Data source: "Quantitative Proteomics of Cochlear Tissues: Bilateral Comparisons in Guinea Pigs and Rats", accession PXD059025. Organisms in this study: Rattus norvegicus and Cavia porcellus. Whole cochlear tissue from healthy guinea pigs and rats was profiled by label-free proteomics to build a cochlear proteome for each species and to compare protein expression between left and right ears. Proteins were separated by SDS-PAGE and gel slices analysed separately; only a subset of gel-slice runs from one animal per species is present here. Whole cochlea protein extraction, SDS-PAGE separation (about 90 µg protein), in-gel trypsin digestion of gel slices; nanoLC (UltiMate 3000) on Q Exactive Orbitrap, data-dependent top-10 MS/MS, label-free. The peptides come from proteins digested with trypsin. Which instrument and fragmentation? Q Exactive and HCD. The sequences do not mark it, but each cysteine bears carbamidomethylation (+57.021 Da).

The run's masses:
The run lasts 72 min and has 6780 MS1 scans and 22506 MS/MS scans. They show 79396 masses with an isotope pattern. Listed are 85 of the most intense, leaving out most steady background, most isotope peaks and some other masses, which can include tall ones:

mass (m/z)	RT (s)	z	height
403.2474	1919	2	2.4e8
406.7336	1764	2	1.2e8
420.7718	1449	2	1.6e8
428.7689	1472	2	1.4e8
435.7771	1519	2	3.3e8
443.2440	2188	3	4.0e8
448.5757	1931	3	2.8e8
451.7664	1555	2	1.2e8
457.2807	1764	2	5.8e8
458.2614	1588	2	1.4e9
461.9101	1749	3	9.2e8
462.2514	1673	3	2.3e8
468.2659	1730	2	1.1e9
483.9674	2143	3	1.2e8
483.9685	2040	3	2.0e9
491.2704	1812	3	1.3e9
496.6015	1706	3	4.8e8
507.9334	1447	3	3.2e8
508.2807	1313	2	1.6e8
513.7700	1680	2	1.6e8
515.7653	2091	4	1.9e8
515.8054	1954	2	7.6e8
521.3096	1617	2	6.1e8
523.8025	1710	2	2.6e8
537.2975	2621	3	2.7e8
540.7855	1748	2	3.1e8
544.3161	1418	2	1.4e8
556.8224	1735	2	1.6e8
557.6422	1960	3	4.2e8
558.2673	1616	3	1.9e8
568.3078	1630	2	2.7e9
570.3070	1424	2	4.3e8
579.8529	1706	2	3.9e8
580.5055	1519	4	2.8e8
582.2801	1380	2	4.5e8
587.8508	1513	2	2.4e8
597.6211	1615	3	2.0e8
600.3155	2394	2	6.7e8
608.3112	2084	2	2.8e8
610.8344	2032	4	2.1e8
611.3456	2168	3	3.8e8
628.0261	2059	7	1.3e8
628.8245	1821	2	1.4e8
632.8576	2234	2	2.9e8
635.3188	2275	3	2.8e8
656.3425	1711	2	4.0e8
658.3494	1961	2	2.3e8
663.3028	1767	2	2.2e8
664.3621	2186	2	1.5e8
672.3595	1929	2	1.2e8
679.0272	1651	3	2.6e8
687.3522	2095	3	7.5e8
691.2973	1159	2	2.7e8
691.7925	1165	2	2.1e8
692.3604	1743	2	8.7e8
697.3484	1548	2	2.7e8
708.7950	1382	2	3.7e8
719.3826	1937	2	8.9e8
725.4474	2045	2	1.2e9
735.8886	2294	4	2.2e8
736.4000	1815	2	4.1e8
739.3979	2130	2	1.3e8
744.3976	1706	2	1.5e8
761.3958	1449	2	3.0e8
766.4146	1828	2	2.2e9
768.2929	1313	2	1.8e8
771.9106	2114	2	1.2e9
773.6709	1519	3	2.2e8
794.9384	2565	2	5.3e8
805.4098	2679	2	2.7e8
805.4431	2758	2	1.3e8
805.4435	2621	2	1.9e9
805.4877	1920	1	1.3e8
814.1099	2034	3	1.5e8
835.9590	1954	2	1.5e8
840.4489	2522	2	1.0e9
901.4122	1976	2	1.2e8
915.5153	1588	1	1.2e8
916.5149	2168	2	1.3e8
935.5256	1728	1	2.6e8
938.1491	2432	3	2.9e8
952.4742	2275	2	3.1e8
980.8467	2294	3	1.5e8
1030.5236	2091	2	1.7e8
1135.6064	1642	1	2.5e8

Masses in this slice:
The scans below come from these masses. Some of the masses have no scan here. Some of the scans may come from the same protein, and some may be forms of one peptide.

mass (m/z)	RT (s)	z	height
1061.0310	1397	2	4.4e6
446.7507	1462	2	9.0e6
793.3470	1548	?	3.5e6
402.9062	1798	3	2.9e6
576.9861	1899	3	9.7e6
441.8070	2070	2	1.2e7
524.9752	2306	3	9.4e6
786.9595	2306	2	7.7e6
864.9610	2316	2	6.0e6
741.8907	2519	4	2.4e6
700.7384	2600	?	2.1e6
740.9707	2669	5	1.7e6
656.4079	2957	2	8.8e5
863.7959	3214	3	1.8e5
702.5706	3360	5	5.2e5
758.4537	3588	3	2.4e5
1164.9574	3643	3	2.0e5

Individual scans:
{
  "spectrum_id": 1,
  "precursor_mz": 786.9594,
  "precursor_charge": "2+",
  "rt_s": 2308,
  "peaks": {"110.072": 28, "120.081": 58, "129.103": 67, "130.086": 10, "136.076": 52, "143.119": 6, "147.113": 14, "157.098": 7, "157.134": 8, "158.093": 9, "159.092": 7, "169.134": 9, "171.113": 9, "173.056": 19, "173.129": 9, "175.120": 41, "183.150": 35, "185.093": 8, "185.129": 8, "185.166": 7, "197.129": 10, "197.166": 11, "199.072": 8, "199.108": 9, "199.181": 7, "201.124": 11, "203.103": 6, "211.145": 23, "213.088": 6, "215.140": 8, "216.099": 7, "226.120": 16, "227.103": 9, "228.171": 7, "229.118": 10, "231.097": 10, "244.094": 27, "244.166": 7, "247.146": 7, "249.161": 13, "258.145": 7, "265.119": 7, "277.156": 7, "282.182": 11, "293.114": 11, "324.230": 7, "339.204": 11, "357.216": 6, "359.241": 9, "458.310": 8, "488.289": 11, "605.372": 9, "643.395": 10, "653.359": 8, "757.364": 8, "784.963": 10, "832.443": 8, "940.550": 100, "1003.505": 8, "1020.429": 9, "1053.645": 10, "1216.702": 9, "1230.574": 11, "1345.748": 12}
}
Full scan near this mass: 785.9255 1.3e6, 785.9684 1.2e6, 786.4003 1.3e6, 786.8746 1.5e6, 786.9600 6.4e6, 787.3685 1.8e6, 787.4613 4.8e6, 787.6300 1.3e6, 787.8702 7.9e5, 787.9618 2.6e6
Match: KVEYIPLIEEALR
Match probability: 99%
Peak identities:
175.120 → y1
359.241 → y3
488.289 → y4
940.550 → y8
1053.645 → y9
1216.702 → y10
1345.748 → y11
228.171 → b2
357.216 → b3
158.093 → y1-17
211.145 → b2-17
339.204 → b3-18
324.230 → int. IPL
653.359 → int. PLIEEA
136.076 → imm(Y)

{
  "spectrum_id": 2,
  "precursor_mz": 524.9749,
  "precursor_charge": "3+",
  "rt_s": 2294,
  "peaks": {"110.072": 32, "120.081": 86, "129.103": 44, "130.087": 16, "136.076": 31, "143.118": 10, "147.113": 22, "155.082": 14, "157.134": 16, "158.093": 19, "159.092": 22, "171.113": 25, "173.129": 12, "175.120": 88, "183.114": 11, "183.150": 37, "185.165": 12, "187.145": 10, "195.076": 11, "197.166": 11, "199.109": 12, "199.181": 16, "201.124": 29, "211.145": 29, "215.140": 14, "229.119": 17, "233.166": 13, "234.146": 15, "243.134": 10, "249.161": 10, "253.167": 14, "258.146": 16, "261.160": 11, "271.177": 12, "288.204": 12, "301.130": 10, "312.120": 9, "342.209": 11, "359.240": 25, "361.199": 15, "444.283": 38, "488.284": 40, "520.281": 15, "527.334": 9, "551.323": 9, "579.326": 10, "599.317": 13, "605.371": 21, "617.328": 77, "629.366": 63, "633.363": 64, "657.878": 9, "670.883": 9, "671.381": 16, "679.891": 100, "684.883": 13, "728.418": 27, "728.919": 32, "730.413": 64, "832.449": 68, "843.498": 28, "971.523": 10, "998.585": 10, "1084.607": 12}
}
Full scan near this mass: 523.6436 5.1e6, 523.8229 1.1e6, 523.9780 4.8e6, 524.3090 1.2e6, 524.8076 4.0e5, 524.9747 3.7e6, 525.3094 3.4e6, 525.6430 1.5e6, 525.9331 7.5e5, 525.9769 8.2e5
Same neutral mass as scan 1, at another charge and at about the same time. The peaks in common include that scan's y1, y3 and y4.
Match: KVEYIPLIEEALR
Match probability: 99%
Peak identities:
175.120 → y1
288.204 → y2
359.240 → y3
488.284 → y4
617.328 → y5
520.281 → b4
633.363 → b5
730.413 → b6
843.498 → b7
158.093 → y1-17
271.177 → y2-17
599.317 → y5-18
211.145 → b2-17
605.371 → a5
136.076 → imm(Y)

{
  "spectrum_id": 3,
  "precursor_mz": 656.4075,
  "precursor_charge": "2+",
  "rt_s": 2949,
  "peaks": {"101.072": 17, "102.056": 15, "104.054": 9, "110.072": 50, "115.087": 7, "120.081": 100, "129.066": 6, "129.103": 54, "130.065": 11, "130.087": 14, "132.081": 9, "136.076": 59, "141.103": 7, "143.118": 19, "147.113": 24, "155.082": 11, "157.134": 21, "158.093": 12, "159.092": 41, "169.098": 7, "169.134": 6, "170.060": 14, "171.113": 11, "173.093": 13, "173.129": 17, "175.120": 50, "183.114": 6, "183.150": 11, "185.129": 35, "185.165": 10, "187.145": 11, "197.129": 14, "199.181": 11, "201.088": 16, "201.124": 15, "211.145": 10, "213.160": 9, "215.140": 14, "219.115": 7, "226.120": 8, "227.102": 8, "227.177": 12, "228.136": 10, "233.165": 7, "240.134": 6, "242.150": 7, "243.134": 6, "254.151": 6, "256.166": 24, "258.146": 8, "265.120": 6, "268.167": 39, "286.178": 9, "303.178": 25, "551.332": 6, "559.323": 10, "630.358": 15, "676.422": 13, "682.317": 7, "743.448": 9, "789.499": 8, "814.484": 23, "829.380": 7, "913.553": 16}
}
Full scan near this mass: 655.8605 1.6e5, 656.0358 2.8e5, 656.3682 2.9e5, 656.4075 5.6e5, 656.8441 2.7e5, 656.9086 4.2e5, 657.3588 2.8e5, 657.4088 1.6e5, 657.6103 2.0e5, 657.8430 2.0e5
Match: ATLLVALAAALER
Match probability: 99%
Peak identities:
175.120 → y1
559.323 → y5
630.358 → y6
743.448 → y7
814.484 → y8
913.553 → y9
173.093 → b2
286.178 → b3
158.093 → y1-17
155.082 → b2-18
268.167 → b3-18
102.056 → imm(E)

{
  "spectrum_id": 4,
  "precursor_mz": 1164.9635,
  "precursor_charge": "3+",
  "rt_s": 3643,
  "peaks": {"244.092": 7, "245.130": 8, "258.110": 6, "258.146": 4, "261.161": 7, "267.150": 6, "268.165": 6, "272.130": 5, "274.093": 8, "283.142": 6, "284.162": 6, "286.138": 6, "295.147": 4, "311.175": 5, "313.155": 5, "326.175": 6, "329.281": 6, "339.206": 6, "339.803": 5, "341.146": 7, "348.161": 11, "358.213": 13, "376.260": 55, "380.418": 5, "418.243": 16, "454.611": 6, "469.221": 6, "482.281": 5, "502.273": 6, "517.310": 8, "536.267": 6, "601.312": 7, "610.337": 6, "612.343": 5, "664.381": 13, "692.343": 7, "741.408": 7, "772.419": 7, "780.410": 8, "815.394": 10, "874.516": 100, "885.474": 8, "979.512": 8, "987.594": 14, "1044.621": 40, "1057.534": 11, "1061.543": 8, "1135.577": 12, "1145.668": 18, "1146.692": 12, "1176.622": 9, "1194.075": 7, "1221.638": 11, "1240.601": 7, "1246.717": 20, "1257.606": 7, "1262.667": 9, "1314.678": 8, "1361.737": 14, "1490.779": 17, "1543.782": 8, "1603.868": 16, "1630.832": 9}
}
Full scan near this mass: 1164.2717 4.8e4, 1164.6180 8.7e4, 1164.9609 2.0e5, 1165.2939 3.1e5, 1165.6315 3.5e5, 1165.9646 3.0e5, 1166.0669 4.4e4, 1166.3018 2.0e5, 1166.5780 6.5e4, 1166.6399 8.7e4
Match: M(+15.99)SLSSFSVNRPFLFFILEDTTGLPLFVGSVR
Match probability: 90%
Peak identities:
418.243 → y4
517.310 → y5
664.381 → y6
874.516 → y8
987.594 → y9
1044.621 → y10
1145.668 → y11
1246.717 → y12
1361.737 → y13
1490.779 → y14
1603.868 → y15
348.161 → b3
815.394 → b14^2
284.162 → b3-64
1061.543 → b10-64
1057.534 → b18-18^2
245.130 → int. PF
261.161 → int. FL
267.150 → int. FF-28
268.165 → int. GLP
295.147 → int. FF
358.213 → int. PFL

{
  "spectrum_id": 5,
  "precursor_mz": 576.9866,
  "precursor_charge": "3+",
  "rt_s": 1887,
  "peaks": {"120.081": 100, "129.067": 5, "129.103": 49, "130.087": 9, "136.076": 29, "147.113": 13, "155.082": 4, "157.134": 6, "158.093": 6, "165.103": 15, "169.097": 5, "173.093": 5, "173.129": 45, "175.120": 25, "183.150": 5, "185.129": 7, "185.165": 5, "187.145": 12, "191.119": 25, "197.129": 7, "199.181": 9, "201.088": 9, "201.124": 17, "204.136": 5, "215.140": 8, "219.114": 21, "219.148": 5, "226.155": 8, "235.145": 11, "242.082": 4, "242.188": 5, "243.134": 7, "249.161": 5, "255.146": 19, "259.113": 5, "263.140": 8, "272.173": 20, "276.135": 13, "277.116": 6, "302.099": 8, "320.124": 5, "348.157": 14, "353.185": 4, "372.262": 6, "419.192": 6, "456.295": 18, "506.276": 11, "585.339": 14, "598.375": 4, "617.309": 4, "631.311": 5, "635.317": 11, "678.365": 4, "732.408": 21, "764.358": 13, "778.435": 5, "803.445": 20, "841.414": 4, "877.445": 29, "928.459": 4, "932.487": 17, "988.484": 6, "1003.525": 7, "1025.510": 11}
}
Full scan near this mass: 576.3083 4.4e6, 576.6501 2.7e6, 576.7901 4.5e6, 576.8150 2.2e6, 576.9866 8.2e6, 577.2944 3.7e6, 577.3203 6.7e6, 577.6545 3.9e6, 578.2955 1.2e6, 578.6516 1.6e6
Match: SIVYLKPSYGFGNVGK
Match probability: 90%
Peak identities:
147.113 → y1
204.136 → y2
678.365 → y7
841.414 → y8
928.459 → y9
1025.510 → y10
201.124 → b2
129.103 → y1-18
130.087 → y1-17
173.129 → a2
348.157 → int. PSY
120.081 → imm(F)
136.076 → imm(Y)

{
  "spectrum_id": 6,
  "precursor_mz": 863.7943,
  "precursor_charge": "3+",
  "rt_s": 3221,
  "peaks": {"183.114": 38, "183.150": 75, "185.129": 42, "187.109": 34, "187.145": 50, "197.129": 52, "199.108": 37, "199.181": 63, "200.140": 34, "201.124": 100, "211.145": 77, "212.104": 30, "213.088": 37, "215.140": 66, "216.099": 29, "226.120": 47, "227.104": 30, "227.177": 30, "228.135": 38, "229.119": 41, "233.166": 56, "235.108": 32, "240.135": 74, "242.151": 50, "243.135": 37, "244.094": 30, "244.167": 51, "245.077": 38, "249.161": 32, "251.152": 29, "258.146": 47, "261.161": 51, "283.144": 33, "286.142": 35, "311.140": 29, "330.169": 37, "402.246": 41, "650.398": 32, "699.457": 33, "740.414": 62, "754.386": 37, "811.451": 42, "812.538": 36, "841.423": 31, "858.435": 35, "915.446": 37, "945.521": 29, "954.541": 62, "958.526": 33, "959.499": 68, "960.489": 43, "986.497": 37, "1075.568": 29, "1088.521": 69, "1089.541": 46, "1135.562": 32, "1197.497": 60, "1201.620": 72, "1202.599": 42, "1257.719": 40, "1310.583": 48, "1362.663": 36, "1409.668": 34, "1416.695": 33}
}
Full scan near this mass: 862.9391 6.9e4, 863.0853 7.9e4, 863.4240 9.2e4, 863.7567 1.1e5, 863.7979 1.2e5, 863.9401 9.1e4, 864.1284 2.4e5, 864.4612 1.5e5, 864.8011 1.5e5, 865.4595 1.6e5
Match: none found

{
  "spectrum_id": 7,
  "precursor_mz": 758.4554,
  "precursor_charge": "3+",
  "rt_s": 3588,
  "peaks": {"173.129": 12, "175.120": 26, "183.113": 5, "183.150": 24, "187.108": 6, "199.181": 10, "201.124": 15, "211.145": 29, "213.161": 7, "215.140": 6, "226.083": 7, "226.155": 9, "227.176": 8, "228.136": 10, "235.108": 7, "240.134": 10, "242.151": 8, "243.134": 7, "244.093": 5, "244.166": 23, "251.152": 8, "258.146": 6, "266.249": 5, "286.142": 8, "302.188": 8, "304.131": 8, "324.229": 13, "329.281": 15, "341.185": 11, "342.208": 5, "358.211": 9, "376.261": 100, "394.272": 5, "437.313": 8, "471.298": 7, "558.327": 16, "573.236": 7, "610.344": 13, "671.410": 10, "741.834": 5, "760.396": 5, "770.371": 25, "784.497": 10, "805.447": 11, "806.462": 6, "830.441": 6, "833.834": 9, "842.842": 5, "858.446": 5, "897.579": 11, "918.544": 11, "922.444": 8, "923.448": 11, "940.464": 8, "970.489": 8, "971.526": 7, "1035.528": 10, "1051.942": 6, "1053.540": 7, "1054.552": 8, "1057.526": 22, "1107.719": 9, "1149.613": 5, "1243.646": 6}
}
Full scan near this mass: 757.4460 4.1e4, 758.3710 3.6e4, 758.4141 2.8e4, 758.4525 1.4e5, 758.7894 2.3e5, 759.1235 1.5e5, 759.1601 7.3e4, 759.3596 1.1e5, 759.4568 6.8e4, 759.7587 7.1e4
Match: ENSLM(+15.99)VLHIIPLILLSLNPK
Match probability: 99%
Peak identities:
244.166 → y2
358.211 → y3
471.298 → y4
558.327 → y5
671.410 → y6
784.497 → y7
897.579 → y8
1107.719 → y10
244.093 → b2
940.464 → b8
1053.540 → b9
226.155 → y2-18
341.185 → y3-17
226.083 → b2-18
573.236 → b5-18
922.444 → b8-18
1035.528 → b9-18
1149.613 → b10-17
324.229 → int. IIP
437.313 → int. IIPL
1054.552 → b9 iso1

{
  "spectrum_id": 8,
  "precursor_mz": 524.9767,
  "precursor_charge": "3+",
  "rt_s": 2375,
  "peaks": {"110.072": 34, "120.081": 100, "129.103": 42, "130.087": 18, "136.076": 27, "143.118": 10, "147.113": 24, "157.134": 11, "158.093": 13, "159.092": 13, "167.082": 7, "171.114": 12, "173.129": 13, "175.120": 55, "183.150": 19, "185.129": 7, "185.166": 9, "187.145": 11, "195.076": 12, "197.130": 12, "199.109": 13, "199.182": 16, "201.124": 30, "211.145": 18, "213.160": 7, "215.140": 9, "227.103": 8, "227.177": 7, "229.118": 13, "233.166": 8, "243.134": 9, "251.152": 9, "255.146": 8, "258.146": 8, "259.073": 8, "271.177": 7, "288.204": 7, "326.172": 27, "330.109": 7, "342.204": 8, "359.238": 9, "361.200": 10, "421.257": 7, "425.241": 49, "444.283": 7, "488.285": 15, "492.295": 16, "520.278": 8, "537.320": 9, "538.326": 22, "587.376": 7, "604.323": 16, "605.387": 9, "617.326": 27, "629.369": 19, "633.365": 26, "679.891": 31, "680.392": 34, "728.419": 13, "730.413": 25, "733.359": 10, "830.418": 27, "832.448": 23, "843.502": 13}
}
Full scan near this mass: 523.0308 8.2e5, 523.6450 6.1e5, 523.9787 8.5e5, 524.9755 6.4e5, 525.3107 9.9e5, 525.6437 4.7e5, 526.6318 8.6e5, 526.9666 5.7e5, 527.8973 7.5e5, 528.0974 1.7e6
The same neutral mass as scan 1, at another charge. Shared peaks include that scan's y1, y3 and y4.
Match: KVEYIPLIEEALR
Match probability: 99%
Peak identities:
175.120 → y1
288.204 → y2
359.238 → y3
488.285 → y4
617.326 → y5
520.278 → b4
633.365 → b5
730.413 → b6
843.502 → b7
158.093 → y1-17
271.177 → y2-17
211.145 → b2-17
136.076 → imm(Y)

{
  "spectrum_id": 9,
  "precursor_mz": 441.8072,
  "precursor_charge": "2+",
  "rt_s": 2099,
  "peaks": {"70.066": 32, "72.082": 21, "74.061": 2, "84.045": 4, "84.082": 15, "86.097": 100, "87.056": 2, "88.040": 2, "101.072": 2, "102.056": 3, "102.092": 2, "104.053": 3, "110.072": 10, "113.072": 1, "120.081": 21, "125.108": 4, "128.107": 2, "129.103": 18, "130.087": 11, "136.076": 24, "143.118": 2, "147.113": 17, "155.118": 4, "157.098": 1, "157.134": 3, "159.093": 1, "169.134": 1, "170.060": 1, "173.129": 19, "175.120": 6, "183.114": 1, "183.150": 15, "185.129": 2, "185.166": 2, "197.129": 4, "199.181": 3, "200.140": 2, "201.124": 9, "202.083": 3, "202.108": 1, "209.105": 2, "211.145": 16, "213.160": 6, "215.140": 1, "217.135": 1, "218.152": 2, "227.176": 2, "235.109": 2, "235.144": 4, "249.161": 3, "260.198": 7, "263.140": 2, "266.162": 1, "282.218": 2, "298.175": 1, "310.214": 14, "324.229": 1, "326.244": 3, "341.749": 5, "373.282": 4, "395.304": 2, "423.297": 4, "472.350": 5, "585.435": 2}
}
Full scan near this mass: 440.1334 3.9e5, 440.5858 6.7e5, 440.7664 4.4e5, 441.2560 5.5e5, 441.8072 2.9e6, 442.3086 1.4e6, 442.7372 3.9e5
Match: LSPLVLLK
Match probability: 99%
Peak identities:
147.113 → y1
260.198 → y2
373.282 → y3
472.350 → y4
585.435 → y5
341.749 → y6^2
201.124 → b2
298.175 → b3
129.103 → y1-18
130.087 → y1-17
183.114 → b2-18
173.129 → a2
183.150 → int. PL-28
185.166 → int. LV-28
199.181 → int. LL-28
211.145 → int. PL
213.160 → int. LV
227.176 → int. LL
310.214 → int. PLV
326.244 → int. LVL
423.297 → int. PLVL
70.066 → imm(P)
72.082 → imm(V)
84.082 → imm(K-17)
86.097 → imm(L/I)

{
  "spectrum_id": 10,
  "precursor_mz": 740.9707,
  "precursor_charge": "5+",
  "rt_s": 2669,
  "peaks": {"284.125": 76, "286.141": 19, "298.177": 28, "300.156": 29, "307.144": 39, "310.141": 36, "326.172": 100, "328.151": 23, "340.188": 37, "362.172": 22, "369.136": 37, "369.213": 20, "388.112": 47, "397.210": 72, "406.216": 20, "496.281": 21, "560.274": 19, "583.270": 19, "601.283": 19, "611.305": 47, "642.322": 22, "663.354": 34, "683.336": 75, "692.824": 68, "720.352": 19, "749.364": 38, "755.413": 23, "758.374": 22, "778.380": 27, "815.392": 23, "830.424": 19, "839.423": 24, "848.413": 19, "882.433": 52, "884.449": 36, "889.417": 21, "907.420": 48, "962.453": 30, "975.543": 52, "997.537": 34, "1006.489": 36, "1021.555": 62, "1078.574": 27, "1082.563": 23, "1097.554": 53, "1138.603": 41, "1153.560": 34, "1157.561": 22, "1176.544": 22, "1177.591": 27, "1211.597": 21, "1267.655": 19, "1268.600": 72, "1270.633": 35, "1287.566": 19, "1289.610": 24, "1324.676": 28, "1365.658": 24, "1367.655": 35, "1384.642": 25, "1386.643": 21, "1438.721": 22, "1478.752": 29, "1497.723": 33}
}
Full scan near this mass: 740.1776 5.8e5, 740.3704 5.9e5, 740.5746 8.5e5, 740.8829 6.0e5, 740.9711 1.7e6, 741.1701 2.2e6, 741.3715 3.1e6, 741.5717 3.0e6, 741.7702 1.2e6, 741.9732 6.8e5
Match: no reliable match

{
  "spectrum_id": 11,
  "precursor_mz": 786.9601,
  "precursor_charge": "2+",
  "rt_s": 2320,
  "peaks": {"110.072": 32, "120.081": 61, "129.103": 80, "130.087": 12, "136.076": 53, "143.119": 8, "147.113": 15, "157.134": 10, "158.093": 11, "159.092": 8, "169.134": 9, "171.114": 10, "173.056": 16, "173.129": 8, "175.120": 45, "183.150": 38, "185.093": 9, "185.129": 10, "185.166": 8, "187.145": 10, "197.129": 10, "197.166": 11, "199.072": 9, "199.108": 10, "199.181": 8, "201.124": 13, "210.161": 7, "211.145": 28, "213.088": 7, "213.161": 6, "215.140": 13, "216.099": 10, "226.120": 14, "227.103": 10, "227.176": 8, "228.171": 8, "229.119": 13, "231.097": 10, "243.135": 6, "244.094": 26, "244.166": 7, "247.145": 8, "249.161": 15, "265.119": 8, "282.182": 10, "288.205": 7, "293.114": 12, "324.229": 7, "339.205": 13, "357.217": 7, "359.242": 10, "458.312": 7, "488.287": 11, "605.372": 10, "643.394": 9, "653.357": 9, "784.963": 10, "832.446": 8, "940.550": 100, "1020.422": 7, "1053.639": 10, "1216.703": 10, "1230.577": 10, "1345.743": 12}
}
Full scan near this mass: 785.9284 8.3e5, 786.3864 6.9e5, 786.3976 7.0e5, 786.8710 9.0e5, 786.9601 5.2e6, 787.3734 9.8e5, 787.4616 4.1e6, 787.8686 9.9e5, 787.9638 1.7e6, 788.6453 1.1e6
The same precursor as scan 1 and at about the same time. The peaks in common include that scan's b3, y1, y3, y4, y8, y9, y10 and y11.
Match: KVEYIPLIEEALR
Match probability: 99%
Peak identities:
175.120 → y1
288.205 → y2
359.242 → y3
488.287 → y4
940.550 → y8
1053.639 → y9
1216.703 → y10
1345.743 → y11
228.171 → b2
357.217 → b3
158.093 → y1-17
210.161 → b2-18
211.145 → b2-17
339.205 → b3-18
324.229 → int. IPL
653.357 → int. PLIEEA
136.076 → imm(Y)

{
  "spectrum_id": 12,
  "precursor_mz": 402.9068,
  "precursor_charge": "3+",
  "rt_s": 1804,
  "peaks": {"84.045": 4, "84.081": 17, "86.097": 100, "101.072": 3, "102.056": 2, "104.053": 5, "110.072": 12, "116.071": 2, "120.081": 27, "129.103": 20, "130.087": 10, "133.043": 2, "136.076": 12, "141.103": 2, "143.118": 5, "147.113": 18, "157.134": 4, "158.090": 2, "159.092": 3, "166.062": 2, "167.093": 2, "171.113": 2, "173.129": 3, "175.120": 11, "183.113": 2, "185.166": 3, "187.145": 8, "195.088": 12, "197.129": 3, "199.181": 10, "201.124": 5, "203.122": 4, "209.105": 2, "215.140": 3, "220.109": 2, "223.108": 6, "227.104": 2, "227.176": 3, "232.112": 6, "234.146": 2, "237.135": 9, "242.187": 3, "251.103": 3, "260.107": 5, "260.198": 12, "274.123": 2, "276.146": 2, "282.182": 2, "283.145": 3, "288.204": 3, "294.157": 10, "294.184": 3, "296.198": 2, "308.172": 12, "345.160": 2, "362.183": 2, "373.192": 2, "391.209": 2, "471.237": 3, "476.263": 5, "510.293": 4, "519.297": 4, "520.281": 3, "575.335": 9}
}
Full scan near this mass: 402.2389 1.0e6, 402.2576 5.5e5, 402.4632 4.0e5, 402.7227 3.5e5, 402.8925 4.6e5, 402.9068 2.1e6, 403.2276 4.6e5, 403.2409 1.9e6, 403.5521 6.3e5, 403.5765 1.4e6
Match: GHVPLALCVLK
Match probability: 50%
Alternatives: GHVPLAICVLK (prob. 50%)
Peak identities (first sequence):
147.113 → y1
260.198 → y2
519.297 → y4
195.088 → b2
294.157 → b3
391.209 → b4
575.335 → b6
129.103 → y1-18
130.087 → y1-17
242.187 → y2-18
276.146 → b3-18
167.093 → a2
197.129 → int. VP
232.112 → int. CV-28
237.135 → int. HV
260.107 → int. CV
274.123 → int. LC
282.182 → int. PLA
345.160 → int. ALC
373.192 → int. LCV
84.081 → imm(K-17)
86.097 → imm(L/I)
110.072 → imm(H)
133.043 → imm(C(cam))

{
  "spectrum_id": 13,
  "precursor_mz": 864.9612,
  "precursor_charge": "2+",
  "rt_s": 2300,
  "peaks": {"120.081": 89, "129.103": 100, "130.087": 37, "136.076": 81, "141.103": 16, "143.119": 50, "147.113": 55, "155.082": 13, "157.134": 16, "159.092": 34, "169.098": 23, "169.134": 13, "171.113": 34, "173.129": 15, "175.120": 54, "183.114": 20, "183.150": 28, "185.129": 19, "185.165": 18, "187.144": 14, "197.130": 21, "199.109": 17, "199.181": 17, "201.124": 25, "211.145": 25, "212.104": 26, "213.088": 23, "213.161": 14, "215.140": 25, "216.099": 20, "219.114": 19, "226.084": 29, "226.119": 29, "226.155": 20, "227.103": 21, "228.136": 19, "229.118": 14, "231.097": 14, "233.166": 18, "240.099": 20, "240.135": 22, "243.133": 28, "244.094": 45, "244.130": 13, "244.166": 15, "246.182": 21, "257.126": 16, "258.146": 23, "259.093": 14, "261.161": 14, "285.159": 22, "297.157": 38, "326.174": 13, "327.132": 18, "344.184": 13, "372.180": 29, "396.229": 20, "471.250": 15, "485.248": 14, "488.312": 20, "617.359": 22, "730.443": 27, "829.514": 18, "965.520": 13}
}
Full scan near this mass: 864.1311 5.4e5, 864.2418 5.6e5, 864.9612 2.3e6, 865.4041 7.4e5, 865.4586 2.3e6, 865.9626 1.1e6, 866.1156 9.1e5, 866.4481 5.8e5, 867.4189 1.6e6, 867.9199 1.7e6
Match: GINETEQQVLEEIVK
Match probability: 99%
Peak identities:
147.113 → y1
246.182 → y2
488.312 → y4
617.359 → y5
730.443 → y6
829.514 → y7
171.113 → b2
285.159 → b3
129.103 → y1-18
130.087 → y1-17
143.119 → a2

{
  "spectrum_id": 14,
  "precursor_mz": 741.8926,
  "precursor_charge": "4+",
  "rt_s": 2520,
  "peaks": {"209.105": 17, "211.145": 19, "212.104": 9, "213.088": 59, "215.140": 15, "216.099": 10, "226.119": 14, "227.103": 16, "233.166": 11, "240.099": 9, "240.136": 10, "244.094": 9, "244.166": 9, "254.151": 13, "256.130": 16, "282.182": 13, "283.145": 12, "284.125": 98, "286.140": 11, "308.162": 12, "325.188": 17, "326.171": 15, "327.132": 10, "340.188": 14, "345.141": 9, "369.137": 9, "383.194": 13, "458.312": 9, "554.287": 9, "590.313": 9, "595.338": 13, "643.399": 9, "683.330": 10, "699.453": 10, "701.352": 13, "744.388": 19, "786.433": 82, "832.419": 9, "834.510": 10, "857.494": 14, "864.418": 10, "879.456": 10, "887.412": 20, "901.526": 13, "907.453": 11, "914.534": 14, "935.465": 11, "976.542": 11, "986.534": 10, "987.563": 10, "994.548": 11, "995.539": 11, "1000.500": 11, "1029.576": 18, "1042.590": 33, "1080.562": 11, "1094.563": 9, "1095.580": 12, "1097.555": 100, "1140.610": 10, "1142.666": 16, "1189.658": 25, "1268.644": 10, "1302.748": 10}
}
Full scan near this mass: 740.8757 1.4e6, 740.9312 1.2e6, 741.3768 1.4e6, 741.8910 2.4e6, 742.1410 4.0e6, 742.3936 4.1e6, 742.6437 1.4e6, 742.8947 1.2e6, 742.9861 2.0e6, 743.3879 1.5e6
Match: GFPIKEEFLEQSEQLFGAKPVNLMGR
Match probability: 60%
Alternatives: another sequence or form (prob. 40%)
Peak identities:
590.313 → y5
786.433 → y7
914.534 → y8
1042.590 → y10
1189.658 → y11
595.338 → y11^2
1302.748 → y12
879.456 → b15-18^2

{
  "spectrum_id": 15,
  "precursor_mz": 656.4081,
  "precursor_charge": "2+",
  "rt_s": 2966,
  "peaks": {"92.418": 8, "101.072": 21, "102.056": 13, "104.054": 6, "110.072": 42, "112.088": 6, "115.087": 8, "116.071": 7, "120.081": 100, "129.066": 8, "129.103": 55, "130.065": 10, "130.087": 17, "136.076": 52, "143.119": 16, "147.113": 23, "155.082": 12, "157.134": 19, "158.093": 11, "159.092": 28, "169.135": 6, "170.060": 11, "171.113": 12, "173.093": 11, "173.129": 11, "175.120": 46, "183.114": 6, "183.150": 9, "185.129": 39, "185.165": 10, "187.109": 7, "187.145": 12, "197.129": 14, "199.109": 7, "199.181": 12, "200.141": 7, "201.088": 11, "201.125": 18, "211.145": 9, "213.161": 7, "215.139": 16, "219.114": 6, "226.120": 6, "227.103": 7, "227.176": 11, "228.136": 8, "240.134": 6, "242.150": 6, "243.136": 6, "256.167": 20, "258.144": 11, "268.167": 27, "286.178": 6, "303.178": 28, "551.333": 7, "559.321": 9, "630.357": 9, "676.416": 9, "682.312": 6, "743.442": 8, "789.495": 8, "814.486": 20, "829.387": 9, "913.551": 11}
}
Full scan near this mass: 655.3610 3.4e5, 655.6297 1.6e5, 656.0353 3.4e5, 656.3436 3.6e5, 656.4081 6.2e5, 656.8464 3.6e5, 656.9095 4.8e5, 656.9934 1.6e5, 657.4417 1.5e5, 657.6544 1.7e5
The same precursor as scan 3 and at about the same time. The peaks in common include that scan's b2, b3, y1, y5, y6, y7, y8 and y9.
Match: ATLLVALAAALER
Match probability: 99%
Peak identities:
175.120 → y1
559.321 → y5
630.357 → y6
743.442 → y7
814.486 → y8
913.551 → y9
173.093 → b2
286.178 → b3
158.093 → y1-17
155.082 → b2-18
268.167 → b3-18
102.056 → imm(E)
112.088 → imm(R-17)

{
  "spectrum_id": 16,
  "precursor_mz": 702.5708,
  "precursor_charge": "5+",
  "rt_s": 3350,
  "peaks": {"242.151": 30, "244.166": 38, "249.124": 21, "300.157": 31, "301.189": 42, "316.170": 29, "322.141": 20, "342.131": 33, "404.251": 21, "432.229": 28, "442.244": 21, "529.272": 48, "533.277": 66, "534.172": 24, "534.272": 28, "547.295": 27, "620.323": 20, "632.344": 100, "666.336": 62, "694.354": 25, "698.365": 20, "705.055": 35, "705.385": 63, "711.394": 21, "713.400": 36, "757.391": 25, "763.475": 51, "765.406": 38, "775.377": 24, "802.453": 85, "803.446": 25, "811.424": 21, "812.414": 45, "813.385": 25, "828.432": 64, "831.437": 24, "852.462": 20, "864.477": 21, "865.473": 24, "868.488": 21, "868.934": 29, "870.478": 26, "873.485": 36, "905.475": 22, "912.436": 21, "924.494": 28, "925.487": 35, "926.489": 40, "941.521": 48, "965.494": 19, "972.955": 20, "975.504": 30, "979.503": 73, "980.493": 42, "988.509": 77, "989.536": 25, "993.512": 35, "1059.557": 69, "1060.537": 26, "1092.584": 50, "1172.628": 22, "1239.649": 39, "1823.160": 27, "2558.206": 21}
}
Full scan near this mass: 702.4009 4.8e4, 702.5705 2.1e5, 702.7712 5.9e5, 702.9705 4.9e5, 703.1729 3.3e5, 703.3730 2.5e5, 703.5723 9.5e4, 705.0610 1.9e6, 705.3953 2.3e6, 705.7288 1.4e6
Match: unassigned

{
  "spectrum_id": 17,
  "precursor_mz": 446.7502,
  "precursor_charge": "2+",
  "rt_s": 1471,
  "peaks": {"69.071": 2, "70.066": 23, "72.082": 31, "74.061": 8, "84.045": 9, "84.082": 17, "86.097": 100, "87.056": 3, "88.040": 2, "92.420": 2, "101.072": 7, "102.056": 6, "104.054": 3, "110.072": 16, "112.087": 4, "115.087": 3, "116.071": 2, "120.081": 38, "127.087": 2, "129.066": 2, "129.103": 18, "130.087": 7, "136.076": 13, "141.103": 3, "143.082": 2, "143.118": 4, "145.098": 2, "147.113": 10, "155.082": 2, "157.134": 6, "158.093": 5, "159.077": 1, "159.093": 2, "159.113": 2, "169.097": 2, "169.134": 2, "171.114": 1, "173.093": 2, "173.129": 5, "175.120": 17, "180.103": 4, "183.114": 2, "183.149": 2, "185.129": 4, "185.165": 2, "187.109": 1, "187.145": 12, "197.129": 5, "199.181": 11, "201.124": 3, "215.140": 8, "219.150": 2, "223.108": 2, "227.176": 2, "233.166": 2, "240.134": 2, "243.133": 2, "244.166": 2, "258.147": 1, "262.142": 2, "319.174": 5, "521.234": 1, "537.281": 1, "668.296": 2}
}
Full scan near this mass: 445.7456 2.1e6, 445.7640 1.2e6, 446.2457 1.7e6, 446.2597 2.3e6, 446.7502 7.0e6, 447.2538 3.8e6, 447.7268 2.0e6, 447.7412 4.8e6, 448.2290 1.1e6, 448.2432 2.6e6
Match: TLFVAGER
Match probability: 75%
Alternatives: another sequence or form (prob. 25%)
Peak identities:
175.120 → y1
215.140 → b2
158.093 → y1-17
197.129 → b2-18
74.061 → a1
187.145 → a2
101.072 → int. AG-28
129.066 → int. AG
143.118 → int. VA-28
171.114 → int. VA
72.082 → imm(V)
84.045 → imm(E-18)
86.097 → imm(L/I)
102.056 → imm(E)
112.087 → imm(R-17)
120.081 → imm(F)

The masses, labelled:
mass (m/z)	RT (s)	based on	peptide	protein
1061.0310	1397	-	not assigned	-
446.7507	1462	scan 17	TLFVAGER (uncertain)	ACSS3, if the peptide is right
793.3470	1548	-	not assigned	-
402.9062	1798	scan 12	GHVPLALCVLK (I or L uncertain)	ACSS3
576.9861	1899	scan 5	SIVYLKPSYGFGNVGK	FKBP4
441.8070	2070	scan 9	LSPLVLLK	SERPINF2
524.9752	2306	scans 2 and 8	KVEYIPLIEEALR	ACSS3
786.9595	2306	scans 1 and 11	KVEYIPLIEEALR	ACSS3
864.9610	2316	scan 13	GINETEQQVLEEIVK	ACSS3
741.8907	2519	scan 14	GFPIKEEFLEQSEQLFGAKPVNLMGR (uncertain)	SERPINF2, if the peptide is right
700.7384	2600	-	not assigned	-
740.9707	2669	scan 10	not assigned	-
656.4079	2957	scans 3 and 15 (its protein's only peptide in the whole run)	ATLLVALAAALER	ALDH16A1 (rests on one peptide)
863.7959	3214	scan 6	not assigned	-
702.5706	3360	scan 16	not assigned	-
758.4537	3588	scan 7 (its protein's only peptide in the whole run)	ENSLM(+15.99)VLHIIPLILLSLNPK	NADH4 (rests on one peptide)
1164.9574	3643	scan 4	M(+15.99)SLSSFSVNRPFLFFILEDTTGLPLFVGSVR	SERPINF2

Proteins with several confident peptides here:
- Scans 1, 2, 8, 11, 12 and 13: 3 peptides of Acyl-CoA synthetase short-chain family member 3, mitochondrial (ACSS3, H0V0W5). These scans cover residues 225-237, 590-600 and 602-616 of its 682 residues. Scan 17 may belong here too.
- Scans 4 and 9: 2 peptides of Serpin family F member 2 (SERPINF2, A0A286XJ60). These scans cover residues 44-51 and 404-434 of its 491 residues. Scan 14 may belong here too.